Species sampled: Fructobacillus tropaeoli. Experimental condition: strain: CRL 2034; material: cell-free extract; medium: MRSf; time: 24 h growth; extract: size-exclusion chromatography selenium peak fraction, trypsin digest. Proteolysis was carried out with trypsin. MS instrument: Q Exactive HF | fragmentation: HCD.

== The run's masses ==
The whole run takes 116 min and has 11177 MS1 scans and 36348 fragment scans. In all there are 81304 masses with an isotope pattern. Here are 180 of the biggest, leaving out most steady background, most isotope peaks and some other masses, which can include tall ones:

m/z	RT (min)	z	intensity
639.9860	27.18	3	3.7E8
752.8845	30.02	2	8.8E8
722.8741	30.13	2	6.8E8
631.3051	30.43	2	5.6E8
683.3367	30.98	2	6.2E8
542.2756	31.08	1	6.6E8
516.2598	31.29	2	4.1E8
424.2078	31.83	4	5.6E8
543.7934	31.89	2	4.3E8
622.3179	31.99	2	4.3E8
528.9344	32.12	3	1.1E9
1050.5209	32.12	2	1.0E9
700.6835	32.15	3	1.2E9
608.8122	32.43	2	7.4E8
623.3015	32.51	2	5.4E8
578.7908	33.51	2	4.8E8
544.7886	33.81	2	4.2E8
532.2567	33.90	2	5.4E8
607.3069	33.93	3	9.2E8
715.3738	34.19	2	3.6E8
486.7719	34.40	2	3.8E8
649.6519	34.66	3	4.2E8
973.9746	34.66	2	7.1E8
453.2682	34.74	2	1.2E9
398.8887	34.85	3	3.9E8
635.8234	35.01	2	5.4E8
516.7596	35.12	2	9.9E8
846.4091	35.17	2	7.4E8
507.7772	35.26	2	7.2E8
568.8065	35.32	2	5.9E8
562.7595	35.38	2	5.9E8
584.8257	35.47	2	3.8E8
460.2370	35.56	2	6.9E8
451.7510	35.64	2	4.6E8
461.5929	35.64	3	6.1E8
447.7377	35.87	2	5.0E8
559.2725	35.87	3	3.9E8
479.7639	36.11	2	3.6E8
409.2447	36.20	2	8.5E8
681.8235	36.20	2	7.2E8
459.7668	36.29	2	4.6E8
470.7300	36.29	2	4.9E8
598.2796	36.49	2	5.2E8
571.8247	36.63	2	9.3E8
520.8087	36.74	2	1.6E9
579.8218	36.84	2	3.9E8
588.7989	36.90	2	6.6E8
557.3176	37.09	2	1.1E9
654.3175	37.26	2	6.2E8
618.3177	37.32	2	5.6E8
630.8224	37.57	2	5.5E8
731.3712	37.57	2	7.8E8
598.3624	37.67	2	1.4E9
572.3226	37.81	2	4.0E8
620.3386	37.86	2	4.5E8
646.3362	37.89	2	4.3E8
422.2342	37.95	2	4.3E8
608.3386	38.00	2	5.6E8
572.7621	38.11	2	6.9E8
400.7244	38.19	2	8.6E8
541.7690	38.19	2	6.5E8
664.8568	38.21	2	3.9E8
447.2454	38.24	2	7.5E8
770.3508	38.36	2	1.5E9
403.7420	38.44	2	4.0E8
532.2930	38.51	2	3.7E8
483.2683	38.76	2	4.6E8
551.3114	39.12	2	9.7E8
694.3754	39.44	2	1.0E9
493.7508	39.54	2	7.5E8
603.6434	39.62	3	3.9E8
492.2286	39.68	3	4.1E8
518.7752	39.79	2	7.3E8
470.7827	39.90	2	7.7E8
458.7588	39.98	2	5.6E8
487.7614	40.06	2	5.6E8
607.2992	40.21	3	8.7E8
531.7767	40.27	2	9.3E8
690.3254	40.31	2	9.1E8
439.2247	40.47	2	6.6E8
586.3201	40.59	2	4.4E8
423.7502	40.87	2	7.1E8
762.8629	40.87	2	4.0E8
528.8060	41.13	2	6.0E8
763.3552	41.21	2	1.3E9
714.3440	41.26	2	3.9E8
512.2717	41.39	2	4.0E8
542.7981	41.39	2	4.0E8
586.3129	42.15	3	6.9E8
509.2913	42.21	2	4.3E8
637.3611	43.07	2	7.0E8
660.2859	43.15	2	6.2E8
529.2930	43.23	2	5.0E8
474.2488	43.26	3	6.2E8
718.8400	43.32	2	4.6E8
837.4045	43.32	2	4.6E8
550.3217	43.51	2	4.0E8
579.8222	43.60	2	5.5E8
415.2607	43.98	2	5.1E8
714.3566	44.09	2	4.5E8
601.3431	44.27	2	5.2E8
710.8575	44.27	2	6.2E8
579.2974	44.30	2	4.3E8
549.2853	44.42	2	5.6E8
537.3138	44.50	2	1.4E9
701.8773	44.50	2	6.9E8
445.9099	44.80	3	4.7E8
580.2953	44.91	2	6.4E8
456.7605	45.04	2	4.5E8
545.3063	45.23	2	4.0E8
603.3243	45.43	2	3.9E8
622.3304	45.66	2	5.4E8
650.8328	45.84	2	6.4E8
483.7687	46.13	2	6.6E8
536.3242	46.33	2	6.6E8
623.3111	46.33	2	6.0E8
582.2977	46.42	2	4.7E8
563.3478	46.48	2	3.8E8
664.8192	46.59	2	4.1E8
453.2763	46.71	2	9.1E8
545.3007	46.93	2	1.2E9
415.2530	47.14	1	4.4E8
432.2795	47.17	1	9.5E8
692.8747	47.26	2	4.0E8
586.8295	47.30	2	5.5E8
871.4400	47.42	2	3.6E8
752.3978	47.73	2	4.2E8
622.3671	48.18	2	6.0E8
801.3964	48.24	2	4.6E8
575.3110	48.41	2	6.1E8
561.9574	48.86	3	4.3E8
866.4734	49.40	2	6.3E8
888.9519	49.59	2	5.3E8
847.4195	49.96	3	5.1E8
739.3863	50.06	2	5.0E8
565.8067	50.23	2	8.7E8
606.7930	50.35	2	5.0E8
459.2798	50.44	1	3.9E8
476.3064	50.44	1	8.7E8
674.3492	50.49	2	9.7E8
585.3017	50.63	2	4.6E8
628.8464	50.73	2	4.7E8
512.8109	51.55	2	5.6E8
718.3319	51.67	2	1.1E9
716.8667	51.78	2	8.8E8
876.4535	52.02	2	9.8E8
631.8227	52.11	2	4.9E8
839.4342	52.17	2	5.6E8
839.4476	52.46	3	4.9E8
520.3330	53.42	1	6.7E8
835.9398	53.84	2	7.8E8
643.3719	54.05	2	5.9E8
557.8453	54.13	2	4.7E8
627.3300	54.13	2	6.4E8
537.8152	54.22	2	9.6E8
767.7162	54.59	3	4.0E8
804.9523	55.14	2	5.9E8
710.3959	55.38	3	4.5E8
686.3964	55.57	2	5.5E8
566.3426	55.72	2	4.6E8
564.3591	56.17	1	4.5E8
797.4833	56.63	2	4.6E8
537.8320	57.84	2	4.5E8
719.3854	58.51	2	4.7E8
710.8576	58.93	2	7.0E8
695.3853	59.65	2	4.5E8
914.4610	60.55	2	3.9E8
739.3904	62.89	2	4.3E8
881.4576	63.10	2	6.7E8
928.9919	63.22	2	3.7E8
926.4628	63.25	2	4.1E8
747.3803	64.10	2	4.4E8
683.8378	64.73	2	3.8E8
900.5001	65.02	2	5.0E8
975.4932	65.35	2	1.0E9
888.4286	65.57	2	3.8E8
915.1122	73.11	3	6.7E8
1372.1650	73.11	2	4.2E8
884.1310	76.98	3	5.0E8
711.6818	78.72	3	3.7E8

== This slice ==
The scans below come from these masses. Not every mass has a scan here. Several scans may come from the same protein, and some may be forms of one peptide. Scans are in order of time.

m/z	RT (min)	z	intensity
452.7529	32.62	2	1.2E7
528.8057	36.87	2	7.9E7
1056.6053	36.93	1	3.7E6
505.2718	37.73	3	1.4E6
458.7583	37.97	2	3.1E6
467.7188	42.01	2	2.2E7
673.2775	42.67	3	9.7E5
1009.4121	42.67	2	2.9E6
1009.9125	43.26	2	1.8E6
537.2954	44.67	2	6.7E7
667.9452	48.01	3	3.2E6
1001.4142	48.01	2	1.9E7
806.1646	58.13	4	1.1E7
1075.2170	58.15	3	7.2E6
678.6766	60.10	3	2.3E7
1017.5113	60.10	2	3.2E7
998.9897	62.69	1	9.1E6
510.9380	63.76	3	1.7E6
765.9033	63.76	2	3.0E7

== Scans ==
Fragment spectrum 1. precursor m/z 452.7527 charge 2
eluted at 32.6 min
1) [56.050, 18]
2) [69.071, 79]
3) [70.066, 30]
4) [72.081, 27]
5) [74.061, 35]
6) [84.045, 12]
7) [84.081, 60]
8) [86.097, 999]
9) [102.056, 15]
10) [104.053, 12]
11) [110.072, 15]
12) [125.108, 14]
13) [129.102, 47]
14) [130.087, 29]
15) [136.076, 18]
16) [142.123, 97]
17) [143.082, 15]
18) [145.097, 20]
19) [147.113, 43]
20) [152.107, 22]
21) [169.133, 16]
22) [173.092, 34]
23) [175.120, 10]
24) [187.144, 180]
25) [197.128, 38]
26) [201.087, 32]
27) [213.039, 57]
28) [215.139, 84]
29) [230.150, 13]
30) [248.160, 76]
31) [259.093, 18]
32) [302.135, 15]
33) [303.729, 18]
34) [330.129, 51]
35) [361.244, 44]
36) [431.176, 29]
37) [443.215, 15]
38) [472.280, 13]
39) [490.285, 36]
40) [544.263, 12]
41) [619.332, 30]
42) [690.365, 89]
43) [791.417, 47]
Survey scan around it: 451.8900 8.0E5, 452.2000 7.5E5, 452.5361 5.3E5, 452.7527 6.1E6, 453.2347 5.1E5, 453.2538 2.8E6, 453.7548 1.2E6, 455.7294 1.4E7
ID: ITAEELTK (confident)
Annotation:
1) [56.050, 18] <?>
2) [69.071, 79] <?>
3) [70.066, 30] <?>
4) [72.081, 27] <?>
5) [74.061, 35] <immonium T>
6) [84.045, 12] <immonium E-H2O>
7) [84.081, 60] <immonium K-NH3>
8) [86.097, 999] <immonium L/I>
9) [102.056, 15] <immonium E>
10) [104.053, 12] <?>
11) [110.072, 15] <?>
12) [125.108, 14] <?>
13) [129.102, 47] <y1-H2O>
14) [130.087, 29] <y1-NH3>
15) [136.076, 18] <?>
16) [142.123, 97] <?>
17) [143.082, 15] <?>
18) [145.097, 20] <internal TA-CO>
19) [147.113, 43] <y1>
20) [152.107, 22] <?>
21) [169.133, 16] <?>
22) [173.092, 34] <internal TA>
23) [175.120, 10] <?>
24) [187.144, 180] <a2>
25) [197.128, 38] <b2-H2O>
26) [201.087, 32] <internal AE>
27) [213.039, 57] <?>
28) [215.139, 84] <b2>
29) [230.150, 13] <y2-H2O>
30) [248.160, 76] <y2>
31) [259.093, 18] <internal EE>
32) [302.135, 15] <internal TAE>
33) [303.729, 18] <?>
34) [330.129, 51] <internal AEE>
35) [361.244, 44] <y3>
36) [431.176, 29] <internal TAEE>
37) [443.215, 15] <internal AEEL>
38) [472.280, 13] <y4-H2O>
39) [490.285, 36] <y4>
40) [544.263, 12] <b5>
41) [619.332, 30] <y5>
42) [690.365, 89] <y6>
43) [791.417, 47] <y7>

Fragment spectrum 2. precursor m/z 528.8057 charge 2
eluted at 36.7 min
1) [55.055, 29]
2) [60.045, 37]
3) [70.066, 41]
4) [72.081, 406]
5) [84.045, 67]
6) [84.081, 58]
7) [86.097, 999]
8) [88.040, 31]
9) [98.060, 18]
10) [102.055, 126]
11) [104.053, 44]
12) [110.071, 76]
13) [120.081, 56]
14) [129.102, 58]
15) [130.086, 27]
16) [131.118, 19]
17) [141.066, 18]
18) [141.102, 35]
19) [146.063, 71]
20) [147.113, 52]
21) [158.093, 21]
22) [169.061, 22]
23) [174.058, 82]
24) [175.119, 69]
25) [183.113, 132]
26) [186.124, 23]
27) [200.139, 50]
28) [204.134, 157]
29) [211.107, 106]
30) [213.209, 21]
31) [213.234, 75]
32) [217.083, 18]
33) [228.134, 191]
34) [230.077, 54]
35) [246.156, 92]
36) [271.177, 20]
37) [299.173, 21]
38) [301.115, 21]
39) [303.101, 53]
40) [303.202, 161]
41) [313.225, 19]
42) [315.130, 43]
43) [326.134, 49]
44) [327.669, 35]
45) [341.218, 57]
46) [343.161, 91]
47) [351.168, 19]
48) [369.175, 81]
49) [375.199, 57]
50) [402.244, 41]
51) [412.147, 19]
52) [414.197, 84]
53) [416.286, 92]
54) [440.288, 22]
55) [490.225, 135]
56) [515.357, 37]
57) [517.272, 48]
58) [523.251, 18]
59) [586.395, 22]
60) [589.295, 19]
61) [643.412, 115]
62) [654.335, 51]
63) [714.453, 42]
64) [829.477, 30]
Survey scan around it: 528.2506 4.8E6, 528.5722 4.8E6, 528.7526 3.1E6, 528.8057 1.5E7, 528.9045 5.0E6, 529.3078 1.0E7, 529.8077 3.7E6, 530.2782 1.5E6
ID: LNDAGAVIVGK (confident)
Annotation:
1) [55.055, 29] <?>
2) [60.045, 37] <?>
3) [70.066, 41] <?>
4) [72.081, 406] <immonium V>
5) [84.045, 67] <?>
6) [84.081, 58] <immonium K-NH3>
7) [86.097, 999] <immonium L/I>
8) [88.040, 31] <immonium D>
9) [98.060, 18] <?>
10) [102.055, 126] <?>
11) [104.053, 44] <?>
12) [110.071, 76] <?>
13) [120.081, 56] <?>
14) [129.102, 58] <y1-H2O>
15) [130.086, 27] <y1-NH3>
16) [131.118, 19] <?>
17) [141.066, 18] <?>
18) [141.102, 35] <?>
19) [146.063, 71] <?>
20) [147.113, 52] <y1>
21) [158.093, 21] <?>
22) [169.061, 22] <?>
23) [174.058, 82] <?>
24) [175.119, 69] <?>
25) [183.113, 132] <?>
26) [186.124, 23] <y2-H2O>
27) [200.139, 50] <a2>
28) [204.134, 157] <y2>
29) [211.107, 106] <b2-NH3>
30) [213.209, 21] <?>
31) [213.234, 75] <?>
32) [217.083, 18] <?>
33) [228.134, 191] <b2>
34) [230.077, 54] <internal ND>
35) [246.156, 92] <?>
36) [271.177, 20] <?>
37) [299.173, 21] <internal AGAV>
38) [301.115, 21] <internal NDA>
39) [303.101, 53] <?>
40) [303.202, 161] <y3>
41) [313.225, 19] <?>
42) [315.130, 43] <internal DAGA>
43) [326.134, 49] <b3-NH3>
44) [327.669, 35] <?>
45) [341.218, 57] <internal GAVI>
46) [343.161, 91] <b3>
47) [351.168, 19] <?>
48) [369.175, 81] <?>
49) [375.199, 57] <?>
50) [402.244, 41] <?>
51) [412.147, 19] <?>
52) [414.197, 84] <b4>
53) [416.286, 92] <y4>
54) [440.288, 22] <?>
55) [490.225, 135] <?>
56) [515.357, 37] <y5>
57) [517.272, 48] <?>
58) [523.251, 18] <?>
59) [586.395, 22] <y6>
60) [589.295, 19] <?>
61) [643.412, 115] <y7>
62) [654.335, 51] <?>
63) [714.453, 42] <y8>
64) [829.477, 30] <y9>

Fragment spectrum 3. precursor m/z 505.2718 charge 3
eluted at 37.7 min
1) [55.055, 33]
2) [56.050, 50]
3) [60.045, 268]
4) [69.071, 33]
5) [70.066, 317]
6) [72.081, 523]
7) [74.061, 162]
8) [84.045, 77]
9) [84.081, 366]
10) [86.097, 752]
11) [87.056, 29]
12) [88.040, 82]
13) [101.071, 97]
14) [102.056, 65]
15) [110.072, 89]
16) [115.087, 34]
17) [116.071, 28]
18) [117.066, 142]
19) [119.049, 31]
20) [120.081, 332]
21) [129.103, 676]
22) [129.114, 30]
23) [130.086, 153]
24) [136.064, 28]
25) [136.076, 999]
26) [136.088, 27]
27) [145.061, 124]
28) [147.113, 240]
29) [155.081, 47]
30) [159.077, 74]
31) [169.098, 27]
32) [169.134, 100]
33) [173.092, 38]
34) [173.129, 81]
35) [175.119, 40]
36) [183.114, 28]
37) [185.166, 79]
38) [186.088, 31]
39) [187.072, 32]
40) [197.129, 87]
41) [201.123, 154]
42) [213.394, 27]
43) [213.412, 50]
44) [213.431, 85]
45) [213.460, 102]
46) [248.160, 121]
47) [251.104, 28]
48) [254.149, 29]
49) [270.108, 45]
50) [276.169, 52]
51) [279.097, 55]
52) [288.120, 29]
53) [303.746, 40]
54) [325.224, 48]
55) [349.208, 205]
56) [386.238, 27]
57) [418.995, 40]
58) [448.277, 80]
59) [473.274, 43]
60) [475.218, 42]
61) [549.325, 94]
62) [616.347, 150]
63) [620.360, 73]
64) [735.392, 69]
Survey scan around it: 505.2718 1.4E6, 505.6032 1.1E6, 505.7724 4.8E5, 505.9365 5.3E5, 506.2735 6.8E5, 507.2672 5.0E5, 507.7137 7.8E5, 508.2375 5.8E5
ID: SGFKPVYDATVTTK (probable)
Annotation:
1) [55.055, 33] <?>
2) [56.050, 50] <?>
3) [60.045, 268] <a1>
4) [69.071, 33] <?>
5) [70.066, 317] <immonium P>
6) [72.081, 523] <immonium V>
7) [74.061, 162] <y1(2+)>
8) [84.045, 77] <?>
9) [84.081, 366] <immonium K-NH3>
10) [86.097, 752] <?>
11) [87.056, 29] <?>
12) [88.040, 82] <immonium D>
13) [101.071, 97] <?>
14) [102.056, 65] <?>
15) [110.072, 89] <?>
16) [115.087, 34] <?>
17) [116.071, 28] <y2-NH3(2+)>
18) [117.066, 142] <a2>
19) [119.049, 31] <?>
20) [120.081, 332] <immonium F>
21) [129.103, 676] <y1-H2O>
22) [129.114, 30] <?>
23) [130.086, 153] <y1-NH3>
24) [136.064, 28] <?>
25) [136.076, 999] <immonium Y>
26) [136.088, 27] <?>
27) [145.061, 124] <b2>
28) [147.113, 240] <y1>
29) [155.081, 47] <internal AT-H2O>
30) [159.077, 74] <internal DA-CO>
31) [169.098, 27] <?>
32) [169.134, 100] <internal PV-CO>
33) [173.092, 38] <internal AT>
34) [173.129, 81] <internal TV-CO>
35) [175.119, 40] <?>
36) [183.114, 28] <internal TV-H2O>
37) [185.166, 79] <?>
38) [186.088, 31] <?>
39) [187.072, 32] <internal DA>
40) [197.129, 87] <internal PV>
41) [201.123, 154] <internal TV>
42) [213.394, 27] <?>
43) [213.412, 50] <?>
44) [213.431, 85] <?>
45) [213.460, 102] <?>
46) [248.160, 121] <y2>
47) [251.104, 28] <internal YD-CO>
48) [254.149, 29] <?>
49) [270.108, 45] <internal DAT-H2O>
50) [276.169, 52] <internal FK>
51) [279.097, 55] <internal YD>
52) [288.120, 29] <internal DAT>
53) [303.746, 40] <?>
54) [325.224, 48] <internal KPV>
55) [349.208, 205] <y3>
56) [386.238, 27] <?>
57) [418.995, 40] <?>
58) [448.277, 80] <y4>
59) [473.274, 43] <?>
60) [475.218, 42] <internal PVYD>
61) [549.325, 94] <y5>
62) [616.347, 150] <b6>
63) [620.360, 73] <y6>
64) [735.392, 69] <y7>

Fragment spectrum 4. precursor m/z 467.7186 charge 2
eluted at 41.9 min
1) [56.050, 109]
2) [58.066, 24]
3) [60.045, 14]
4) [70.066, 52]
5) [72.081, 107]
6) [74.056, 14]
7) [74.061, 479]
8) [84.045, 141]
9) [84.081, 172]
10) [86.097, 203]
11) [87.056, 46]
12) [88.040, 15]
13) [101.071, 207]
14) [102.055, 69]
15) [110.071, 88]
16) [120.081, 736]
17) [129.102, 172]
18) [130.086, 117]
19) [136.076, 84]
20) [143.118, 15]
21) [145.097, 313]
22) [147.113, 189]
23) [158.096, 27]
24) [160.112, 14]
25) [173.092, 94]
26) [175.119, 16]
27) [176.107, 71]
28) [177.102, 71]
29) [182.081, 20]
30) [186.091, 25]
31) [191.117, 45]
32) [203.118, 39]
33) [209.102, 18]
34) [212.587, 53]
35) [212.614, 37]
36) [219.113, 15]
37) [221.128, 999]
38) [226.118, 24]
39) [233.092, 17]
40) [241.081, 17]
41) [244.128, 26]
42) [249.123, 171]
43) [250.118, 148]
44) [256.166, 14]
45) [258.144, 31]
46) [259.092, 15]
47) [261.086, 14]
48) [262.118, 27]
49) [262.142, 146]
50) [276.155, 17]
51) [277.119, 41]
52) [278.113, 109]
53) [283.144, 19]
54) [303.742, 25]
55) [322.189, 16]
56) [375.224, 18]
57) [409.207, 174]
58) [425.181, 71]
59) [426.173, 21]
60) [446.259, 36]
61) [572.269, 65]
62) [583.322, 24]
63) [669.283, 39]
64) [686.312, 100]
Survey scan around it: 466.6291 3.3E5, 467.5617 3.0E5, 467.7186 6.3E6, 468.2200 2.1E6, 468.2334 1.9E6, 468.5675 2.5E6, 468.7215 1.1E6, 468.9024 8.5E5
ID: TFNYFDK (confident)
Annotation:
1) [56.050, 109] <?>
2) [58.066, 24] <?>
3) [60.045, 14] <?>
4) [70.066, 52] <?>
5) [72.081, 107] <?>
6) [74.056, 14] <?>
7) [74.061, 479] <a1>
8) [84.045, 141] <?>
9) [84.081, 172] <immonium K-NH3>
10) [86.097, 203] <?>
11) [87.056, 46] <immonium N>
12) [88.040, 15] <immonium D>
13) [101.071, 207] <?>
14) [102.055, 69] <?>
15) [110.071, 88] <?>
16) [120.081, 736] <immonium F>
17) [129.102, 172] <y1-H2O>
18) [130.086, 117] <y1-NH3>
19) [136.076, 84] <immonium Y>
20) [143.118, 15] <?>
21) [145.097, 313] <?>
22) [147.113, 189] <y1>
23) [158.096, 27] <?>
24) [160.112, 14] <?>
25) [173.092, 94] <?>
26) [175.119, 16] <?>
27) [176.107, 71] <?>
28) [177.102, 71] <?>
29) [182.081, 20] <?>
30) [186.091, 25] <?>
31) [191.117, 45] <?>
32) [203.118, 39] <?>
33) [209.102, 18] <?>
34) [212.587, 53] <?>
35) [212.614, 37] <?>
36) [219.113, 15] <?>
37) [221.128, 999] <a2>
38) [226.118, 24] <?>
39) [233.092, 17] <?>
40) [241.081, 17] <?>
41) [244.128, 26] <y2-H2O>
42) [249.123, 171] <b2>
43) [250.118, 148] <internal NY-CO>
44) [256.166, 14] <?>
45) [258.144, 31] <?>
46) [259.092, 15] <?>
47) [261.086, 14] <?>
48) [262.118, 27] <internal FN>
49) [262.142, 146] <y2>
50) [276.155, 17] <?>
51) [277.119, 41] <?>
52) [278.113, 109] <internal NY>
53) [283.144, 19] <?>
54) [303.742, 25] <?>
55) [322.189, 16] <?>
56) [375.224, 18] <?>
57) [409.207, 174] <y3>
58) [425.181, 71] <internal FNY>
59) [426.173, 21] <?>
60) [446.259, 36] <?>
61) [572.269, 65] <y4>
62) [583.322, 24] <?>
63) [669.283, 39] <y5-NH3>
64) [686.312, 100] <y5>

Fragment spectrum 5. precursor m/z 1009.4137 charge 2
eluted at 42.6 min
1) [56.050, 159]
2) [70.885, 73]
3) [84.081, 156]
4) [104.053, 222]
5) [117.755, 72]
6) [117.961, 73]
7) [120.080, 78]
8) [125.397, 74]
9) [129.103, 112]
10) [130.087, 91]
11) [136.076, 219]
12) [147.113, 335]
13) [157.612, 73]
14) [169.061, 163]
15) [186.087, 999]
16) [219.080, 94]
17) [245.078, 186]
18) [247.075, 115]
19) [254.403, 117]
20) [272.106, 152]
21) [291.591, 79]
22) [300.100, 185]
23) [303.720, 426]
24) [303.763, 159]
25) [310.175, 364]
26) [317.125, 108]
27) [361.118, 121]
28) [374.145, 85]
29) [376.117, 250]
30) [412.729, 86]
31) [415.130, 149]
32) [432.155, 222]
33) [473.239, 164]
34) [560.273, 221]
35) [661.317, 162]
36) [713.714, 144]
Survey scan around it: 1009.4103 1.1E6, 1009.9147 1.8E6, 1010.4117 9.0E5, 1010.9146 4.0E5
ID: ANMDEFAM(ox)GGSTETSYYK (probable)
Annotation:
1) [56.050, 159] <?>
2) [70.885, 73] <?>
3) [84.081, 156] <immonium K-NH3>
4) [104.053, 222] <immonium M>
5) [117.755, 72] <?>
6) [117.961, 73] <?>
7) [120.080, 78] <immonium F>
8) [125.397, 74] <?>
9) [129.103, 112] <y1-H2O>
10) [130.087, 91] <y1-NH3>
11) [136.076, 219] <immonium Y>
12) [147.113, 335] <y1>
13) [157.612, 73] <?>
14) [169.061, 163] <b2-NH3>
15) [186.087, 999] <b2>
16) [219.080, 94] <internal AM(ox)>
17) [245.078, 186] <internal DE>
18) [247.075, 115] <internal MD>
19) [254.403, 117] <?>
20) [272.106, 152] <?>
21) [291.591, 79] <?>
22) [300.100, 185] <b3-NH3>
23) [303.720, 426] <?>
24) [303.763, 159] <?>
25) [310.175, 364] <y2>
26) [317.125, 108] <b3>
27) [361.118, 121] <internal NMD>
28) [374.145, 85] <?>
29) [376.117, 250] <internal MDE>
30) [412.729, 86] <?>
31) [415.130, 149] <b4-NH3>
32) [432.155, 222] <b4>
33) [473.239, 164] <y3>
34) [560.273, 221] <y4>
35) [661.317, 162] <y5>
36) [713.714, 144] <?>

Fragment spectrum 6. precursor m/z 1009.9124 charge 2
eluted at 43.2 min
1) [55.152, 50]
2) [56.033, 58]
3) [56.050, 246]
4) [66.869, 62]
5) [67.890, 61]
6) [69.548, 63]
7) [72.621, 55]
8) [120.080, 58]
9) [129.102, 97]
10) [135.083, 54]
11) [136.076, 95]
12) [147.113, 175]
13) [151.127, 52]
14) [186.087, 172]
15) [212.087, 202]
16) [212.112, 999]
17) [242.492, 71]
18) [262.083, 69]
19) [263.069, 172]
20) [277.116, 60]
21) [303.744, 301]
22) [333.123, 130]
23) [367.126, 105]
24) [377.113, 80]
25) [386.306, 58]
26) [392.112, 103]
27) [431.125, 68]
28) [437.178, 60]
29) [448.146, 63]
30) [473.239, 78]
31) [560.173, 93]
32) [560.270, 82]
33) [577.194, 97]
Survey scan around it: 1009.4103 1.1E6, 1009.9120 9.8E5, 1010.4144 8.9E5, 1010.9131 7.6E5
ID: ANM(ox)DEFAMGGSTETSYYK at M+1 (probable)
Annotation:
1) [55.152, 50] <?>
2) [56.033, 58] <?>
3) [56.050, 246] <?>
4) [66.869, 62] <?>
5) [67.890, 61] <?>
6) [69.548, 63] <?>
7) [72.621, 55] <?>
8) [120.080, 58] <immonium F>
9) [129.102, 97] <y1-H2O>
10) [135.083, 54] <?>
11) [136.076, 95] <immonium Y>
12) [147.113, 175] <y1>
13) [151.127, 52] <?>
14) [186.087, 172] <b2>
15) [212.087, 202] <?>
16) [212.112, 999] <?>
17) [242.492, 71] <?>
18) [262.083, 69] <?>
19) [263.069, 172] <?>
20) [277.116, 60] <?>
21) [303.744, 301] <?>
22) [333.123, 130] <b3>
23) [367.126, 105] <?>
24) [377.113, 80] <internal NM(ox)D>
25) [386.306, 58] <?>
26) [392.112, 103] <internal M(ox)DE>
27) [431.125, 68] <b4-NH3>
28) [437.178, 60] <?>
29) [448.146, 63] <b4>
30) [473.239, 78] <y3>
31) [560.173, 93] <?>
32) [560.270, 82] <y4>
33) [577.194, 97] <b5>

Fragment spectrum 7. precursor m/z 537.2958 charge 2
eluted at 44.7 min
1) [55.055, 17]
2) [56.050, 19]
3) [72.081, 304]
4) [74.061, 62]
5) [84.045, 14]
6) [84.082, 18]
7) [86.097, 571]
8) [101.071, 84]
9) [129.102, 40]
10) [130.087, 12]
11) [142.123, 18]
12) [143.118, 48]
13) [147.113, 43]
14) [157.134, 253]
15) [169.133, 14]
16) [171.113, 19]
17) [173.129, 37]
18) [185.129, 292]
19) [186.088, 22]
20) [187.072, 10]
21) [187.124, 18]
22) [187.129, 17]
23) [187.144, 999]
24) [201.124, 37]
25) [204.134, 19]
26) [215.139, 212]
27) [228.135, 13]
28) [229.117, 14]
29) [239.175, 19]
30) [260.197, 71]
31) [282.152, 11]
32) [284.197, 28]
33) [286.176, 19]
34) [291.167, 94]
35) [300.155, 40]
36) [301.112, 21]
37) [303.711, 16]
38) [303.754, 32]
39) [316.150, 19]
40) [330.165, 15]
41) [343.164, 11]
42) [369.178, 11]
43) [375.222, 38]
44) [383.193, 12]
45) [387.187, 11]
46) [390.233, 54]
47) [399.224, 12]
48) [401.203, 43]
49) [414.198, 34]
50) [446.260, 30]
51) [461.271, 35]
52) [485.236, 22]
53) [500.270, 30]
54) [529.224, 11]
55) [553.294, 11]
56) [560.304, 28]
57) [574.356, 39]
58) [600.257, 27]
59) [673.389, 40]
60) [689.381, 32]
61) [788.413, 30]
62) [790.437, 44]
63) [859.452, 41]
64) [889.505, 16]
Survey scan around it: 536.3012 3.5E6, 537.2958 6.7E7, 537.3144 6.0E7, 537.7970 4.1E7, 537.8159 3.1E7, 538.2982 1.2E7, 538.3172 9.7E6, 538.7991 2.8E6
ID: TLADLNADLK (confident)
Annotation:
1) [55.055, 17] <?>
2) [56.050, 19] <?>
3) [72.081, 304] <?>
4) [74.061, 62] <a1>
5) [84.045, 14] <?>
6) [84.082, 18] <immonium K-NH3>
7) [86.097, 571] <immonium L/I>
8) [101.071, 84] <?>
9) [129.102, 40] <y1-H2O>
10) [130.087, 12] <y1-NH3>
11) [142.123, 18] <?>
12) [143.118, 48] <?>
13) [147.113, 43] <y1>
14) [157.134, 253] <?>
15) [169.133, 14] <?>
16) [171.113, 19] <?>
17) [173.129, 37] <?>
18) [185.129, 292] <?>
19) [186.088, 22] <internal NA>
20) [187.072, 10] <internal AD>
21) [187.124, 18] <?>
22) [187.129, 17] <?>
23) [187.144, 999] <a2>
24) [201.124, 37] <internal DL-CO>
25) [204.134, 19] <?>
26) [215.139, 212] <b2>
27) [228.135, 13] <internal LN>
28) [229.117, 14] <internal DL>
29) [239.175, 19] <?>
30) [260.197, 71] <y2>
31) [282.152, 11] <?>
32) [284.197, 28] <?>
33) [286.176, 19] <b3>
34) [291.167, 94] <?>
35) [300.155, 40] <internal LAD>
36) [301.112, 21] <internal NAD>
37) [303.711, 16] <?>
38) [303.754, 32] <?>
39) [316.150, 19] <?>
40) [330.165, 15] <?>
41) [343.164, 11] <internal DLN>
42) [369.178, 11] <?>
43) [375.222, 38] <y3>
44) [383.193, 12] <b4-H2O>
45) [387.187, 11] <?>
46) [390.233, 54] <?>
47) [399.224, 12] <?>
48) [401.203, 43] <b4>
49) [414.198, 34] <internal ADLN>
50) [446.260, 30] <y4>
51) [461.271, 35] <?>
52) [485.236, 22] <?>
53) [500.270, 30] <?>
54) [529.224, 11] <?>
55) [553.294, 11] <?>
56) [560.304, 28] <y5>
57) [574.356, 39] <?>
58) [600.257, 27] <?>
59) [673.389, 40] <y6>
60) [689.381, 32] <?>
61) [788.413, 30] <y7>
62) [790.437, 44] <?>
63) [859.452, 41] <y8>
64) [889.505, 16] <?>
Looks chimeric with: LAVTDLAVSGK/2 at m/z 537.31, with b2 185.129 | y2 204.134 | b3 284.197 | y3 291.167 | y4 390.233 | y5 461.271 | b5 500.270 | y6 574.356 | y7 689.381 | y9 889.505

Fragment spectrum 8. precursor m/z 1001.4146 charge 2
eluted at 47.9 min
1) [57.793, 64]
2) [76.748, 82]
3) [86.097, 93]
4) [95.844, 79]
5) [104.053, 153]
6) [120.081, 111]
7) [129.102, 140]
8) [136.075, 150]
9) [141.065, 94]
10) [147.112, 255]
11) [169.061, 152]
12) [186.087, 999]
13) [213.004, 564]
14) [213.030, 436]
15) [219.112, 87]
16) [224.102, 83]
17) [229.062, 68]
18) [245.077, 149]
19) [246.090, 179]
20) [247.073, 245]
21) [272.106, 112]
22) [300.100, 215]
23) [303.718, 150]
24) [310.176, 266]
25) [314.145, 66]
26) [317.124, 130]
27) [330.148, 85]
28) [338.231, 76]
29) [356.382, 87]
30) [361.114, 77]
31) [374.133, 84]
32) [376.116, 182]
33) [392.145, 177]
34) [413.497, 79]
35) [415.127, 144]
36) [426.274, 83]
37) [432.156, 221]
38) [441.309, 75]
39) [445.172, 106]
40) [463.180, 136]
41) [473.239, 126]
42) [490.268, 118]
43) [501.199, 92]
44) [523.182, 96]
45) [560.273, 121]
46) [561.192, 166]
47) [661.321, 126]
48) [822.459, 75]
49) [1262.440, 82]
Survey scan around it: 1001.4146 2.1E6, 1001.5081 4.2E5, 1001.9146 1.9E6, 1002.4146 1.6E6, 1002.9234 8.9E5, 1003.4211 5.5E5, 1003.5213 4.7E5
Against scan 5, this peptide measures about 16.00 Da lighter. Shared peaks include that scan's b2, b3, b4, y1, y2, y3, y4 and y5.
ID: ANMDEFAMGGSTETSYYK (confident)
Annotation:
1) [57.793, 64] <?>
2) [76.748, 82] <?>
3) [86.097, 93] <?>
4) [95.844, 79] <?>
5) [104.053, 153] <immonium M>
6) [120.081, 111] <immonium F>
7) [129.102, 140] <y1-H2O>
8) [136.075, 150] <immonium Y>
9) [141.065, 94] <?>
10) [147.112, 255] <y1>
11) [169.061, 152] <b2-NH3>
12) [186.087, 999] <b2>
13) [213.004, 564] <?>
14) [213.030, 436] <?>
15) [219.112, 87] <internal FA>
16) [224.102, 83] <?>
17) [229.062, 68] <?>
18) [245.077, 149] <internal DE>
19) [246.090, 179] <internal NM>
20) [247.073, 245] <internal MD>
21) [272.106, 112] <?>
22) [300.100, 215] <b3-NH3>
23) [303.718, 150] <?>
24) [310.176, 266] <y2>
25) [314.145, 66] <?>
26) [317.124, 130] <b3>
27) [330.148, 85] <?>
28) [338.231, 76] <?>
29) [356.382, 87] <?>
30) [361.114, 77] <?>
31) [374.133, 84] <internal DEF-H2O>
32) [376.116, 182] <internal MDE>
33) [392.145, 177] <internal DEF>
34) [413.497, 79] <?>
35) [415.127, 144] <b4-NH3>
36) [426.274, 83] <?>
37) [432.156, 221] <b4>
38) [441.309, 75] <?>
39) [445.172, 106] <?>
40) [463.180, 136] <internal DEFA>
41) [473.239, 126] <y3>
42) [490.268, 118] <?>
43) [501.199, 92] <?>
44) [523.182, 96] <internal MDEF>
45) [560.273, 121] <y4>
46) [561.192, 166] <b5>
47) [661.321, 126] <y5>
48) [822.459, 75] <?>
49) [1262.440, 82] <?>

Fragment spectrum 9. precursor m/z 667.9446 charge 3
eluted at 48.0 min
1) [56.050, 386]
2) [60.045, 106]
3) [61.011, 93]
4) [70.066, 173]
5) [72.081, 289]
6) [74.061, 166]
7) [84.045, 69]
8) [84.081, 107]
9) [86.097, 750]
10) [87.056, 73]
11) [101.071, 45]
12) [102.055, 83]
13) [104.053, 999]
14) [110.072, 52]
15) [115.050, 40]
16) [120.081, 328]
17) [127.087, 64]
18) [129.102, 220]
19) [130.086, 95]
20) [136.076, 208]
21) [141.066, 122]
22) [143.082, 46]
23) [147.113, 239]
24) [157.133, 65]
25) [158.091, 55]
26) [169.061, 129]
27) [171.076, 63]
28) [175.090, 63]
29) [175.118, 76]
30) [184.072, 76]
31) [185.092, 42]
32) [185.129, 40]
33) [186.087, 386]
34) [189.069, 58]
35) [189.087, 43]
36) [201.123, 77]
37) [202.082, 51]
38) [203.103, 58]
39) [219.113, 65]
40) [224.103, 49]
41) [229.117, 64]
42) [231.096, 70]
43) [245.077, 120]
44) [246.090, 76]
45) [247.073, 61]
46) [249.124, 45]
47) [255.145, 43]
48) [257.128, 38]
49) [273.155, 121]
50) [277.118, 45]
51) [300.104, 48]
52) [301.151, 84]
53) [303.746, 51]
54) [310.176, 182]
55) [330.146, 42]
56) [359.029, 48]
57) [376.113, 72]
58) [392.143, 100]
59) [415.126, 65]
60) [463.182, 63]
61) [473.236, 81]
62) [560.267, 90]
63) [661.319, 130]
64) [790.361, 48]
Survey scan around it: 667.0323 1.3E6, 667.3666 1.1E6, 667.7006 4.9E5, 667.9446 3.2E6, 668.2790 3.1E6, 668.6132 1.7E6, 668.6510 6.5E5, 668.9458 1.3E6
Same neutral mass as scan 8, in a different charge state and at about the same time. Shared peaks include scan 8's b2, y1, y2, y3, y4 and y5.
ID: ANMDEFAMGGSTETSYYK (probable)
Annotation:
1) [56.050, 386] <?>
2) [60.045, 106] <immonium S>
3) [61.011, 93] <?>
4) [70.066, 173] <?>
5) [72.081, 289] <?>
6) [74.061, 166] <y1(2+)>
7) [84.045, 69] <immonium E-H2O>
8) [84.081, 107] <immonium K-NH3>
9) [86.097, 750] <?>
10) [87.056, 73] <immonium N>
11) [101.071, 45] <?>
12) [102.055, 83] <immonium E>
13) [104.053, 999] <immonium M>
14) [110.072, 52] <?>
15) [115.050, 40] <internal GG>
16) [120.081, 328] <immonium F>
17) [127.087, 64] <?>
18) [129.102, 220] <y1-H2O>
19) [130.086, 95] <y1-NH3>
20) [136.076, 208] <immonium Y>
21) [141.066, 122] <?>
22) [143.082, 46] <?>
23) [147.113, 239] <y1>
24) [157.133, 65] <?>
25) [158.091, 55] <a2>
26) [169.061, 129] <b2-NH3>
27) [171.076, 63] <internal ST-H2O>
28) [175.090, 63] <?>
29) [175.118, 76] <?>
30) [184.072, 76] <internal GGS-H2O>
31) [185.092, 42] <?>
32) [185.129, 40] <?>
33) [186.087, 386] <b2>
34) [189.069, 58] <internal MG>
35) [189.087, 43] <internal ST>
36) [201.123, 77] <?>
37) [202.082, 51] <internal GGS>
38) [203.103, 58] <internal TE-CO>
39) [219.113, 65] <internal FA>
40) [224.103, 49] <?>
41) [229.117, 64] <?>
42) [231.096, 70] <internal TE>
43) [245.077, 120] <internal DE>
44) [246.090, 76] <internal NM>
45) [247.073, 61] <internal MD>
46) [249.124, 45] <internal EF-CO>
47) [255.145, 43] <?>
48) [257.128, 38] <?>
49) [273.155, 121] <?>
50) [277.118, 45] <internal EF>
51) [300.104, 48] <b3-NH3>
52) [301.151, 84] <?>
53) [303.746, 51] <?>
54) [310.176, 182] <y2>
55) [330.146, 42] <?>
56) [359.029, 48] <?>
57) [376.113, 72] <?>
58) [392.143, 100] <internal DEF>
59) [415.126, 65] <b4-NH3>
60) [463.182, 63] <internal DEFA>
61) [473.236, 81] <y3>
62) [560.267, 90] <y4>
63) [661.319, 130] <y5>
64) [790.361, 48] <y6>

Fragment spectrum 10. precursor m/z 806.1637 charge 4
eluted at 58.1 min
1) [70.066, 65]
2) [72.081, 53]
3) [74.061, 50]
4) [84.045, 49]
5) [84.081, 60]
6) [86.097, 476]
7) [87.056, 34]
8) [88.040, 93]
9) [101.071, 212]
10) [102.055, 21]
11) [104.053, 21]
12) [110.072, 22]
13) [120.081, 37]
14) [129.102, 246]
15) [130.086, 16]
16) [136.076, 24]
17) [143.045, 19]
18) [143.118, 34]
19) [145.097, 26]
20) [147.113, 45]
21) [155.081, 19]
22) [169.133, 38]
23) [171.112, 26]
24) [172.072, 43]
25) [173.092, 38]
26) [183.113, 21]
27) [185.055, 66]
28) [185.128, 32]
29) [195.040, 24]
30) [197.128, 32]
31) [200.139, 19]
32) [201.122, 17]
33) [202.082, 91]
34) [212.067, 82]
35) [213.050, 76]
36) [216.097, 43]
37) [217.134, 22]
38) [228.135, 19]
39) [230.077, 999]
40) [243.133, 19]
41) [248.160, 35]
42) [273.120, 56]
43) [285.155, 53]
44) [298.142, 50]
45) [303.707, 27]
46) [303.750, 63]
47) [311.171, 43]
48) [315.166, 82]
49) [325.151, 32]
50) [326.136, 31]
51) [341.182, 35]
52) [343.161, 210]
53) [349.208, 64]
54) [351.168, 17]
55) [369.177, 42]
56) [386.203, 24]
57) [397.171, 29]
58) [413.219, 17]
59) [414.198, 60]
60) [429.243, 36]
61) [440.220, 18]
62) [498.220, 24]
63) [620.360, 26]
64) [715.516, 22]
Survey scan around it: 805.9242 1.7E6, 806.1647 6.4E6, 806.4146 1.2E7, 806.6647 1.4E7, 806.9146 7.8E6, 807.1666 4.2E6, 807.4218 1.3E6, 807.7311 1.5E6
Relative to scan 3, the neutral mass is about 1707.83 Da heavier. The peaks in common include scan 3's y1, y1(2+), y2, y3 and y6.
ID: DNIATNGLETTGASHILSGFKPVYDATVTTK (possible)
Annotation:
1) [70.066, 65] <immonium P>
2) [72.081, 53] <immonium V>
3) [74.061, 50] <y1(2+)>
4) [84.045, 49] <immonium E-H2O>
5) [84.081, 60] <immonium K-NH3>
6) [86.097, 476] <immonium L/I>
7) [87.056, 34] <immonium N>
8) [88.040, 93] <a1>
9) [101.071, 212] <?>
10) [102.055, 21] <immonium E>
11) [104.053, 21] <?>
12) [110.072, 22] <immonium H>
13) [120.081, 37] <immonium F>
14) [129.102, 246] <y1-H2O>
15) [130.086, 16] <y1-NH3>
16) [136.076, 24] <immonium Y>
17) [143.045, 19] <?>
18) [143.118, 34] <internal GL-CO>
19) [145.097, 26] <internal AT-CO>
20) [147.113, 45] <y1>
21) [155.081, 19] <internal AT-H2O>
22) [169.133, 38] <internal PV-CO>
23) [171.112, 26] <internal GL>
24) [172.072, 43] <internal NG>
25) [173.092, 38] <internal AT>
26) [183.113, 21] <internal LS-H2O>
27) [185.055, 66] <?>
28) [185.128, 32] <internal IA>
29) [195.040, 24] <?>
30) [197.128, 32] <internal PV>
31) [200.139, 19] <internal NI-CO>
32) [201.122, 17] <internal LS>
33) [202.082, 91] <a2>
34) [212.067, 82] <b2-H2O>
35) [213.050, 76] <b2-NH3>
36) [216.097, 43] <internal TN>
37) [217.134, 22] <?>
38) [228.135, 19] <internal NI>
39) [230.077, 999] <b2>
40) [243.133, 19] <internal LE>
41) [248.160, 35] <y2>
42) [273.120, 56] <internal TNG>
43) [285.155, 53] <internal NGL>
44) [298.142, 50] <?>
45) [303.707, 27] <?>
46) [303.750, 63] <?>
47) [311.171, 43] <?>
48) [315.166, 82] <a3>
49) [325.151, 32] <b3-H2O>
50) [326.136, 31] <b3-NH3>
51) [341.182, 35] <?>
52) [343.161, 210] <b3>
53) [349.208, 64] <y3>
54) [351.168, 17] <?>
55) [369.177, 42] <?>
56) [386.203, 24] <a4>
57) [397.171, 29] <b4-NH3>
58) [413.219, 17] <?>
59) [414.198, 60] <b4>
60) [429.243, 36] <?>
61) [440.220, 18] <?>
62) [498.220, 24] <b5-NH3>
63) [620.360, 26] <y6>
64) [715.516, 22] <?>

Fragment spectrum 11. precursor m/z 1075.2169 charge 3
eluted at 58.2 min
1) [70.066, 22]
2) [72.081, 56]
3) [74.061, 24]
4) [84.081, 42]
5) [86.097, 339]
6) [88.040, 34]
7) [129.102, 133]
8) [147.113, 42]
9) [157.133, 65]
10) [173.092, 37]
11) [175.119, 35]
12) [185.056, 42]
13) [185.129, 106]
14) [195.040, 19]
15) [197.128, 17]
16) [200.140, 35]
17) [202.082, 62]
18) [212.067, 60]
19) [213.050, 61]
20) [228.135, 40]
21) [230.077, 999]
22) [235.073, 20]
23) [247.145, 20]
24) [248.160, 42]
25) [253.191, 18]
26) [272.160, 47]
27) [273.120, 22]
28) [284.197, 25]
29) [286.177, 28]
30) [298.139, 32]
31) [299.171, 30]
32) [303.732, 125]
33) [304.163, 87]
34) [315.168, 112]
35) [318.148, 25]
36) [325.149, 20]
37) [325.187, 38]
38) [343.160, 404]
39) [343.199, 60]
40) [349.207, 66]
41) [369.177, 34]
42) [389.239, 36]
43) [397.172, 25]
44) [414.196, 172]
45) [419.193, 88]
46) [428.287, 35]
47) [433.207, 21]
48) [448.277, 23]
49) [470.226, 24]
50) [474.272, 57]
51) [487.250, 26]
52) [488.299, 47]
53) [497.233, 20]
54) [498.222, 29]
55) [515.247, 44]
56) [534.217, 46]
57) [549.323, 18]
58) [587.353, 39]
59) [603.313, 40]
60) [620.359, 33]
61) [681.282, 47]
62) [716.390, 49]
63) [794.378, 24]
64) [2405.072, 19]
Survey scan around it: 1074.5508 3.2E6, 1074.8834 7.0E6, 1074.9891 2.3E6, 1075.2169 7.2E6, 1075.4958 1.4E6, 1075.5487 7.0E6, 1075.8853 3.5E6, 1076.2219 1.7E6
ID: DNIATNGLETTGASHILSGFKPVYDATVTTK at M+2 (likely) / DNIATN(deam)GLETTGASHILSGFKPVYDATVTTK at M+1 (unlikely)
The extra dalton could be deamidation or an isotope peak.
Annotation, taking the likeliest candidate:
1) [70.066, 22] <immonium P>
2) [72.081, 56] <immonium V>
3) [74.061, 24] <y1(2+)>
4) [84.081, 42] <immonium K-NH3>
5) [86.097, 339] <immonium L/I>
6) [88.040, 34] <a1>
7) [129.102, 133] <y1-H2O>
8) [147.113, 42] <y1>
9) [157.133, 65] <internal IA-CO>
10) [173.092, 37] <internal AT>
11) [175.119, 35] <?>
12) [185.056, 42] <?>
13) [185.129, 106] <internal IA>
14) [195.040, 19] <?>
15) [197.128, 17] <internal PV>
16) [200.140, 35] <internal NI-CO>
17) [202.082, 62] <a2>
18) [212.067, 60] <b2-H2O>
19) [213.050, 61] <b2-NH3>
20) [228.135, 40] <internal NI>
21) [230.077, 999] <b2>
22) [235.073, 20] <?>
23) [247.145, 20] <?>
24) [248.160, 42] <y2>
25) [253.191, 18] <?>
26) [272.160, 47] <internal ATV>
27) [273.120, 22] <internal TNG>
28) [284.197, 25] <?>
29) [286.177, 28] <internal IAT>
30) [298.139, 32] <?>
31) [299.171, 30] <internal NIA>
32) [303.732, 125] <?>
33) [304.163, 87] <?>
34) [315.168, 112] <a3>
35) [318.148, 25] <?>
36) [325.149, 20] <b3-H2O>
37) [325.187, 38] <?>
38) [343.160, 404] <b3>
39) [343.199, 60] <?>
40) [349.207, 66] <y3>
41) [369.177, 34] <?>
42) [389.239, 36] <?>
43) [397.172, 25] <b4-NH3>
44) [414.196, 172] <b4>
45) [419.193, 88] <?>
46) [428.287, 35] <?>
47) [433.207, 21] <?>
48) [448.277, 23] <y4>
49) [470.226, 24] <?>
50) [474.272, 57] <?>
51) [487.250, 26] <a5>
52) [488.299, 47] <?>
53) [497.233, 20] <b5-H2O>
54) [498.222, 29] <b5-NH3>
55) [515.247, 44] <b5>
56) [534.217, 46] <?>
57) [549.323, 18] <y5>
58) [587.353, 39] <?>
59) [603.313, 40] <?>
60) [620.359, 33] <y6>
61) [681.282, 47] <?>
62) [716.390, 49] <?>
63) [794.378, 24] <?>
64) [2405.072, 19] <?>

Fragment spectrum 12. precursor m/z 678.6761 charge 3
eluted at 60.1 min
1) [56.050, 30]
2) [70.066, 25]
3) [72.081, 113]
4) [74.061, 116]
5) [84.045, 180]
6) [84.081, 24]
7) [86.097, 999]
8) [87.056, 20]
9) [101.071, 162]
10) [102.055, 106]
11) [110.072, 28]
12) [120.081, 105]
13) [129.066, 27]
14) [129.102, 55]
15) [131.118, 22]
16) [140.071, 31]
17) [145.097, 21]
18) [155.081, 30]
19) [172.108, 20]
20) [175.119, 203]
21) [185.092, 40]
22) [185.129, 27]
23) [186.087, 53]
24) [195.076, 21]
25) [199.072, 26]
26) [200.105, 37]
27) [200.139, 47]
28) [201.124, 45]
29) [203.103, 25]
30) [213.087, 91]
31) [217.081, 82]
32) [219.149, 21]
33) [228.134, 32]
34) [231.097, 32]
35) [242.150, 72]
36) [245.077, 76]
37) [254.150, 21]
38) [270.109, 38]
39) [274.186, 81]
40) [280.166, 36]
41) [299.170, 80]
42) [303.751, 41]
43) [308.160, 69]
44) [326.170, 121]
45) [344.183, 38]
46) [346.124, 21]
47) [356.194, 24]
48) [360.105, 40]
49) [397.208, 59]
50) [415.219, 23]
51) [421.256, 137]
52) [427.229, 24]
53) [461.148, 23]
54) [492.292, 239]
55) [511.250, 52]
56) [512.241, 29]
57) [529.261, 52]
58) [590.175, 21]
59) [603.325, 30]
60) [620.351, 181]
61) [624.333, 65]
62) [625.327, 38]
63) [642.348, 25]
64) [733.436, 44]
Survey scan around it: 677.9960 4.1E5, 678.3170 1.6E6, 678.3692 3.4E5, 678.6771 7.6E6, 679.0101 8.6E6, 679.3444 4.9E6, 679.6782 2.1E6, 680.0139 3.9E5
ID: ETLANIQATDEDLQAFVR (confident)
Annotation:
1) [56.050, 30] <?>
2) [70.066, 25] <?>
3) [72.081, 113] <immonium V>
4) [74.061, 116] <immonium T>
5) [84.045, 180] <immonium E-H2O>
6) [84.081, 24] <?>
7) [86.097, 999] <immonium L/I>
8) [87.056, 20] <immonium N>
9) [101.071, 162] <immonium Q>
10) [102.055, 106] <a1>
11) [110.072, 28] <?>
12) [120.081, 105] <immonium F>
13) [129.066, 27] <?>
14) [129.102, 55] <?>
15) [131.118, 22] <?>
16) [140.071, 31] <?>
17) [145.097, 21] <?>
18) [155.081, 30] <?>
19) [172.108, 20] <internal QA-CO>
20) [175.119, 203] <y1>
21) [185.092, 40] <?>
22) [185.129, 27] <internal LA>
23) [186.087, 53] <internal AN>
24) [195.076, 21] <?>
25) [199.072, 26] <internal TD-H2O>
26) [200.105, 37] <internal QA>
27) [200.139, 47] <internal NI-CO>
28) [201.124, 45] <?>
29) [203.103, 25] <a2>
30) [213.087, 91] <b2-H2O>
31) [217.081, 82] <internal TD>
32) [219.149, 21] <?>
33) [228.134, 32] <internal NI>
34) [231.097, 32] <b2>
35) [242.150, 72] <internal IQ>
36) [245.077, 76] <internal DE>
37) [254.150, 21] <?>
38) [270.109, 38] <?>
39) [274.186, 81] <y2>
40) [280.166, 36] <?>
41) [299.170, 80] <internal LAN>
42) [303.751, 41] <?>
43) [308.160, 69] <?>
44) [326.170, 121] <b3-H2O>
45) [344.183, 38] <b3>
46) [346.124, 21] <internal TDE>
47) [356.194, 24] <internal NIQ>
48) [360.105, 40] <internal DED>
49) [397.208, 59] <b4-H2O>
50) [415.219, 23] <b4>
51) [421.256, 137] <y3>
52) [427.229, 24] <internal ANIQ>
53) [461.148, 23] <internal TDED>
54) [492.292, 239] <y4>
55) [511.250, 52] <b5-H2O>
56) [512.241, 29] <?>
57) [529.261, 52] <b5>
58) [590.175, 21] <?>
59) [603.325, 30] <y5-NH3>
60) [620.351, 181] <y5>
61) [624.333, 65] <b6-H2O>
62) [625.327, 38] <?>
63) [642.348, 25] <b6>
64) [733.436, 44] <y6>

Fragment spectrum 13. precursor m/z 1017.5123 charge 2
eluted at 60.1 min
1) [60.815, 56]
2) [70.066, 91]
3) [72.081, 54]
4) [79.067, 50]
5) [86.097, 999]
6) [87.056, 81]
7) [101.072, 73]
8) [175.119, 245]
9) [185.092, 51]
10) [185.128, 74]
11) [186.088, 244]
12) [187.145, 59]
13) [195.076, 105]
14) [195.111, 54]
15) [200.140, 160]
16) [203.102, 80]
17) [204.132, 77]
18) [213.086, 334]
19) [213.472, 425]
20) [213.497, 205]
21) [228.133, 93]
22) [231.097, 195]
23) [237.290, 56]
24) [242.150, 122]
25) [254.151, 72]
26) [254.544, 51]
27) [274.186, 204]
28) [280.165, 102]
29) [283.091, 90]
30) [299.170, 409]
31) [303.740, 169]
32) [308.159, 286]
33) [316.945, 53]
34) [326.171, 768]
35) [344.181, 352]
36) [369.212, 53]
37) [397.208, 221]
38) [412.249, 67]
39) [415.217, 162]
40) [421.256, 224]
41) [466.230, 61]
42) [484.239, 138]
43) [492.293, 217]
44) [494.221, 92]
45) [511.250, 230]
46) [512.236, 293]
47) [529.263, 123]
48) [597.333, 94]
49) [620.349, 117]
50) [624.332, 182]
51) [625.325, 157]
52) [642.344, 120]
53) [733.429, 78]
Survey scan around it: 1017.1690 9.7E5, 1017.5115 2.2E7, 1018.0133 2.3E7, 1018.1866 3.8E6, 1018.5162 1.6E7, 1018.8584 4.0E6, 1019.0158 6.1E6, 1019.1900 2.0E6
Same neutral mass as scan 12, at another charge and at about the same time. Recurring here: scan 12's b5, b6, y1, y2, y3, y4, y5 and y6.
ID: ETLANIQATDEDLQAFVR (confident)
Annotation:
1) [60.815, 56] <?>
2) [70.066, 91] <?>
3) [72.081, 54] <immonium V>
4) [79.067, 50] <?>
5) [86.097, 999] <immonium L/I>
6) [87.056, 81] <immonium N>
7) [101.072, 73] <immonium Q>
8) [175.119, 245] <y1>
9) [185.092, 51] <?>
10) [185.128, 74] <internal LA>
11) [186.088, 244] <internal AN>
12) [187.145, 59] <?>
13) [195.076, 105] <?>
14) [195.111, 54] <?>
15) [200.140, 160] <internal NI-CO>
16) [203.102, 80] <a2>
17) [204.132, 77] <?>
18) [213.086, 334] <b2-H2O>
19) [213.472, 425] <?>
20) [213.497, 205] <?>
21) [228.133, 93] <internal NI>
22) [231.097, 195] <b2>
23) [237.290, 56] <?>
24) [242.150, 122] <internal IQ>
25) [254.151, 72] <?>
26) [254.544, 51] <?>
27) [274.186, 204] <y2>
28) [280.165, 102] <?>
29) [283.091, 90] <?>
30) [299.170, 409] <internal LAN>
31) [303.740, 169] <?>
32) [308.159, 286] <?>
33) [316.945, 53] <?>
34) [326.171, 768] <b3-H2O>
35) [344.181, 352] <b3>
36) [369.212, 53] <?>
37) [397.208, 221] <b4-H2O>
38) [412.249, 67] <?>
39) [415.217, 162] <b4>
40) [421.256, 224] <y3>
41) [466.230, 61] <?>
42) [484.239, 138] <?>
43) [492.293, 217] <y4>
44) [494.221, 92] <?>
45) [511.250, 230] <b5-H2O>
46) [512.236, 293] <b5-NH3>
47) [529.263, 123] <b5>
48) [597.333, 94] <?>
49) [620.349, 117] <y5>
50) [624.332, 182] <b6-H2O>
51) [625.325, 157] <b6-NH3>
52) [642.344, 120] <b6>
53) [733.429, 78] <y6>

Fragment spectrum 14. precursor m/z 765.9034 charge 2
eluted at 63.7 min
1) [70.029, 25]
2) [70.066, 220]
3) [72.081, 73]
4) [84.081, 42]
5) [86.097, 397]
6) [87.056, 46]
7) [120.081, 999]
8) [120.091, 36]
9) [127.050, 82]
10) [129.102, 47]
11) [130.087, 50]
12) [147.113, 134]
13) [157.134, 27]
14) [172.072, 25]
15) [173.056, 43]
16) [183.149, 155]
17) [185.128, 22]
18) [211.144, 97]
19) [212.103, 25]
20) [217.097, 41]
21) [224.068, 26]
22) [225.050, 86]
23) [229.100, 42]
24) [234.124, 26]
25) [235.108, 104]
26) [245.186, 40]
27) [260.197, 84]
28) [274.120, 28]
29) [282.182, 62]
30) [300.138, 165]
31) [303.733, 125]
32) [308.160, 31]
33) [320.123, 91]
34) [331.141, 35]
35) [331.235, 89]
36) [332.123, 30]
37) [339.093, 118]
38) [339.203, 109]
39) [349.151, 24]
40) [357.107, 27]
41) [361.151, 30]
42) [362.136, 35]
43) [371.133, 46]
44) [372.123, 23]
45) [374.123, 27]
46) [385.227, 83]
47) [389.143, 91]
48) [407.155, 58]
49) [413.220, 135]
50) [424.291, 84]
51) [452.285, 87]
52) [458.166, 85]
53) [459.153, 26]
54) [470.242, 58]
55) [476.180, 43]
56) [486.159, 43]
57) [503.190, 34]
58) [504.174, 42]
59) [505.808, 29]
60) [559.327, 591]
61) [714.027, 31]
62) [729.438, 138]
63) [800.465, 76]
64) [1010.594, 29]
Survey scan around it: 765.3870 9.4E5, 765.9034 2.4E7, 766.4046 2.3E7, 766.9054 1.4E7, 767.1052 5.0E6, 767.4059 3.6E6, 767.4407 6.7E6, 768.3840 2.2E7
ID: GDFSNPLAGIPMAIK (confident)
Annotation:
1) [70.029, 25] <?>
2) [70.066, 220] <immonium P>
3) [72.081, 73] <?>
4) [84.081, 42] <immonium K-NH3>
5) [86.097, 397] <immonium L/I>
6) [87.056, 46] <immonium N>
7) [120.081, 999] <immonium F>
8) [120.091, 36] <?>
9) [127.050, 82] <?>
10) [129.102, 47] <y1-H2O>
11) [130.087, 50] <y1-NH3>
12) [147.113, 134] <y1>
13) [157.134, 27] <internal LA-CO>
14) [172.072, 25] <?>
15) [173.056, 43] <b2>
16) [183.149, 155] <internal PL-CO>
17) [185.128, 22] <internal LA>
18) [211.144, 97] <internal PL>
19) [212.103, 25] <internal NP>
20) [217.097, 41] <internal FS-H2O>
21) [224.068, 26] <?>
22) [225.050, 86] <?>
23) [229.100, 42] <internal PM>
24) [234.124, 26] <?>
25) [235.108, 104] <internal FS>
26) [245.186, 40] <?>
27) [260.197, 84] <y2>
28) [274.120, 28] <?>
29) [282.182, 62] <internal PLA>
30) [300.138, 165] <internal PMA>
31) [303.733, 125] <?>
32) [308.160, 31] <?>
33) [320.123, 91] <b3>
34) [331.141, 35] <internal FSN-H2O>
35) [331.235, 89] <y3>
36) [332.123, 30] <?>
37) [339.093, 118] <?>
38) [339.203, 109] <internal PLAG>
39) [349.151, 24] <internal FSN>
40) [357.107, 27] <?>
41) [361.151, 30] <?>
42) [362.136, 35] <?>
43) [371.133, 46] <?>
44) [372.123, 23] <?>
45) [374.123, 27] <?>
46) [385.227, 83] <?>
47) [389.143, 91] <b4-H2O>
48) [407.155, 58] <b4>
49) [413.220, 135] <internal IPMA>
50) [424.291, 84] <?>
51) [452.285, 87] <internal PLAGI>
52) [458.166, 85] <?>
53) [459.153, 26] <?>
54) [470.242, 58] <?>
55) [476.180, 43] <?>
56) [486.159, 43] <?>
57) [503.190, 34] <b5-H2O>
58) [504.174, 42] <b5-NH3>
59) [505.808, 29] <y10(2+)>
60) [559.327, 591] <y5>
61) [714.027, 31] <?>
62) [729.438, 138] <y7>
63) [800.465, 76] <y8>
64) [1010.594, 29] <y10>

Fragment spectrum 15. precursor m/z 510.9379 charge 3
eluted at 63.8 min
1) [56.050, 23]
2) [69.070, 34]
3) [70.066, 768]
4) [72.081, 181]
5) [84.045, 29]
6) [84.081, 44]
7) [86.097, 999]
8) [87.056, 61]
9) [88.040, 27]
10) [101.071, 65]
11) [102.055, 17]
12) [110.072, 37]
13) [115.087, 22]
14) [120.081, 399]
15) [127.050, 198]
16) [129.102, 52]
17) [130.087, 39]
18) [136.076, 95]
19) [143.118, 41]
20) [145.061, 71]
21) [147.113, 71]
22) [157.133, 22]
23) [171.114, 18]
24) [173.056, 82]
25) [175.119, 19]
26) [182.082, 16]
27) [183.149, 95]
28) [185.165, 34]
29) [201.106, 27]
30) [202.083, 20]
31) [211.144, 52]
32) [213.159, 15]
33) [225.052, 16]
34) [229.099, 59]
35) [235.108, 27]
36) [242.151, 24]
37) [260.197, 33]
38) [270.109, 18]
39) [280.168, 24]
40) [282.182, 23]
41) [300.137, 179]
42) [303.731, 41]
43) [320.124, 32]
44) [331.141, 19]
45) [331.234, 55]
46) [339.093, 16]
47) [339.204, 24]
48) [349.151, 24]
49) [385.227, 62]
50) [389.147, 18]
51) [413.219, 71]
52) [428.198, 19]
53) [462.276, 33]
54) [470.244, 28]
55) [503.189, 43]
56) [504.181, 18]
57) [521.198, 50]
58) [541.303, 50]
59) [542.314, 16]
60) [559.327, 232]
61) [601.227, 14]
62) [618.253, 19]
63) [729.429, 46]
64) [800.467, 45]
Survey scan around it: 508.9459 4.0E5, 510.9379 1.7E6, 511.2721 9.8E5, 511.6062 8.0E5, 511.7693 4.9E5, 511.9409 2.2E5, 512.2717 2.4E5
The same neutral mass as scan 14, at another charge and at about the same time. The peaks in common include that scan's b2, b3, y1, y2, y3, y5, y7 and y8.
ID: GDFSNPLAGIPMAIK (confident)
Annotation:
1) [56.050, 23] <?>
2) [69.070, 34] <?>
3) [70.066, 768] <immonium P>
4) [72.081, 181] <?>
5) [84.045, 29] <?>
6) [84.081, 44] <immonium K-NH3>
7) [86.097, 999] <immonium L/I>
8) [87.056, 61] <immonium N>
9) [88.040, 27] <immonium D>
10) [101.071, 65] <?>
11) [102.055, 17] <?>
12) [110.072, 37] <?>
13) [115.087, 22] <?>
14) [120.081, 399] <immonium F>
15) [127.050, 198] <?>
16) [129.102, 52] <y1-H2O>
17) [130.087, 39] <y1-NH3>
18) [136.076, 95] <?>
19) [143.118, 41] <internal GI-CO>
20) [145.061, 71] <a2>
21) [147.113, 71] <y1>
22) [157.133, 22] <?>
23) [171.114, 18] <internal GI>
24) [173.056, 82] <b2>
25) [175.119, 19] <?>
26) [182.082, 16] <?>
27) [183.149, 95] <internal PL-CO>
28) [185.165, 34] <?>
29) [201.106, 27] <internal PM-CO>
30) [202.083, 20] <internal SN>
31) [211.144, 52] <internal PL>
32) [213.159, 15] <?>
33) [225.052, 16] <?>
34) [229.099, 59] <internal PM>
35) [235.108, 27] <internal FS>
36) [242.151, 24] <internal LAG>
37) [260.197, 33] <y2>
38) [270.109, 18] <?>
39) [280.168, 24] <y5(2+)>
40) [282.182, 23] <internal PLA>
41) [300.137, 179] <internal PMA>
42) [303.731, 41] <?>
43) [320.124, 32] <b3>
44) [331.141, 19] <internal FSN-H2O>
45) [331.234, 55] <y3>
46) [339.093, 16] <?>
47) [339.204, 24] <internal PLAG>
48) [349.151, 24] <internal FSN>
49) [385.227, 62] <?>
50) [389.147, 18] <b4-H2O>
51) [413.219, 71] <internal IPMA>
52) [428.198, 19] <?>
53) [462.276, 33] <y4>
54) [470.244, 28] <?>
55) [503.189, 43] <b5-H2O>
56) [504.181, 18] <?>
57) [521.198, 50] <b5>
58) [541.303, 50] <?>
59) [542.314, 16] <?>
60) [559.327, 232] <y5>
61) [601.227, 14] <b6-NH3>
62) [618.253, 19] <b6>
63) [729.429, 46] <y7>
64) [800.467, 45] <y8>

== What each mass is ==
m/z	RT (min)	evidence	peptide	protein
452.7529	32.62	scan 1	ITAEELTK	gatA
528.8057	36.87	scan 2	LNDAGAVIVGK	gatA
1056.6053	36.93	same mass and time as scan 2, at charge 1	LNDAGAVIVGK	gatA
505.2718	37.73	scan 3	SGFKPVYDATVTTK	gatA
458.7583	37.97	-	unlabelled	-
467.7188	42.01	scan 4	TFNYFDK	gatA
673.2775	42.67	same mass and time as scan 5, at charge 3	ANMDEFAM(ox)GGSTETSYYK	gatA
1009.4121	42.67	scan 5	ANMDEFAM(ox)GGSTETSYYK	gatA
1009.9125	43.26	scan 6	ANM(ox)DEFAMGGSTETSYYK at M+1	gatA
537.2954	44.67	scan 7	TLADLNADLK	gatA
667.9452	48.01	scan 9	ANMDEFAMGGSTETSYYK	gatA
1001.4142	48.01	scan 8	ANMDEFAMGGSTETSYYK	gatA
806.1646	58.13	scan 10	DNIATNGLETTGASHILSGFKPVYDATVTTK (uncertain)	gatA, if the peptide is right
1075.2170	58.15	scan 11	DNIATNGLETTGASHILSGFKPVYDATVTTK at M+2 (uncertain)	gatA
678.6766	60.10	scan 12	ETLANIQATDEDLQAFVR	gatA
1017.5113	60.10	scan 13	ETLANIQATDEDLQAFVR	gatA
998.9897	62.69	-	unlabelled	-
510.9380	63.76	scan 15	GDFSNPLAGIPMAIK	gatA
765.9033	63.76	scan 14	GDFSNPLAGIPMAIK	gatA

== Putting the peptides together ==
- Scans 1, 2, 3, 4, 5, 6, 7, 8, 9, 11, 12, 13, 14 and 15: 9 peptides of Glutamyl-tRNA(Gln) amidotransferase subunit A (gatA, A0A3F3H016). These scans cover residues 2-18, 22-47 and 64-138 of its 487 residues. Scan 10 may belong here too.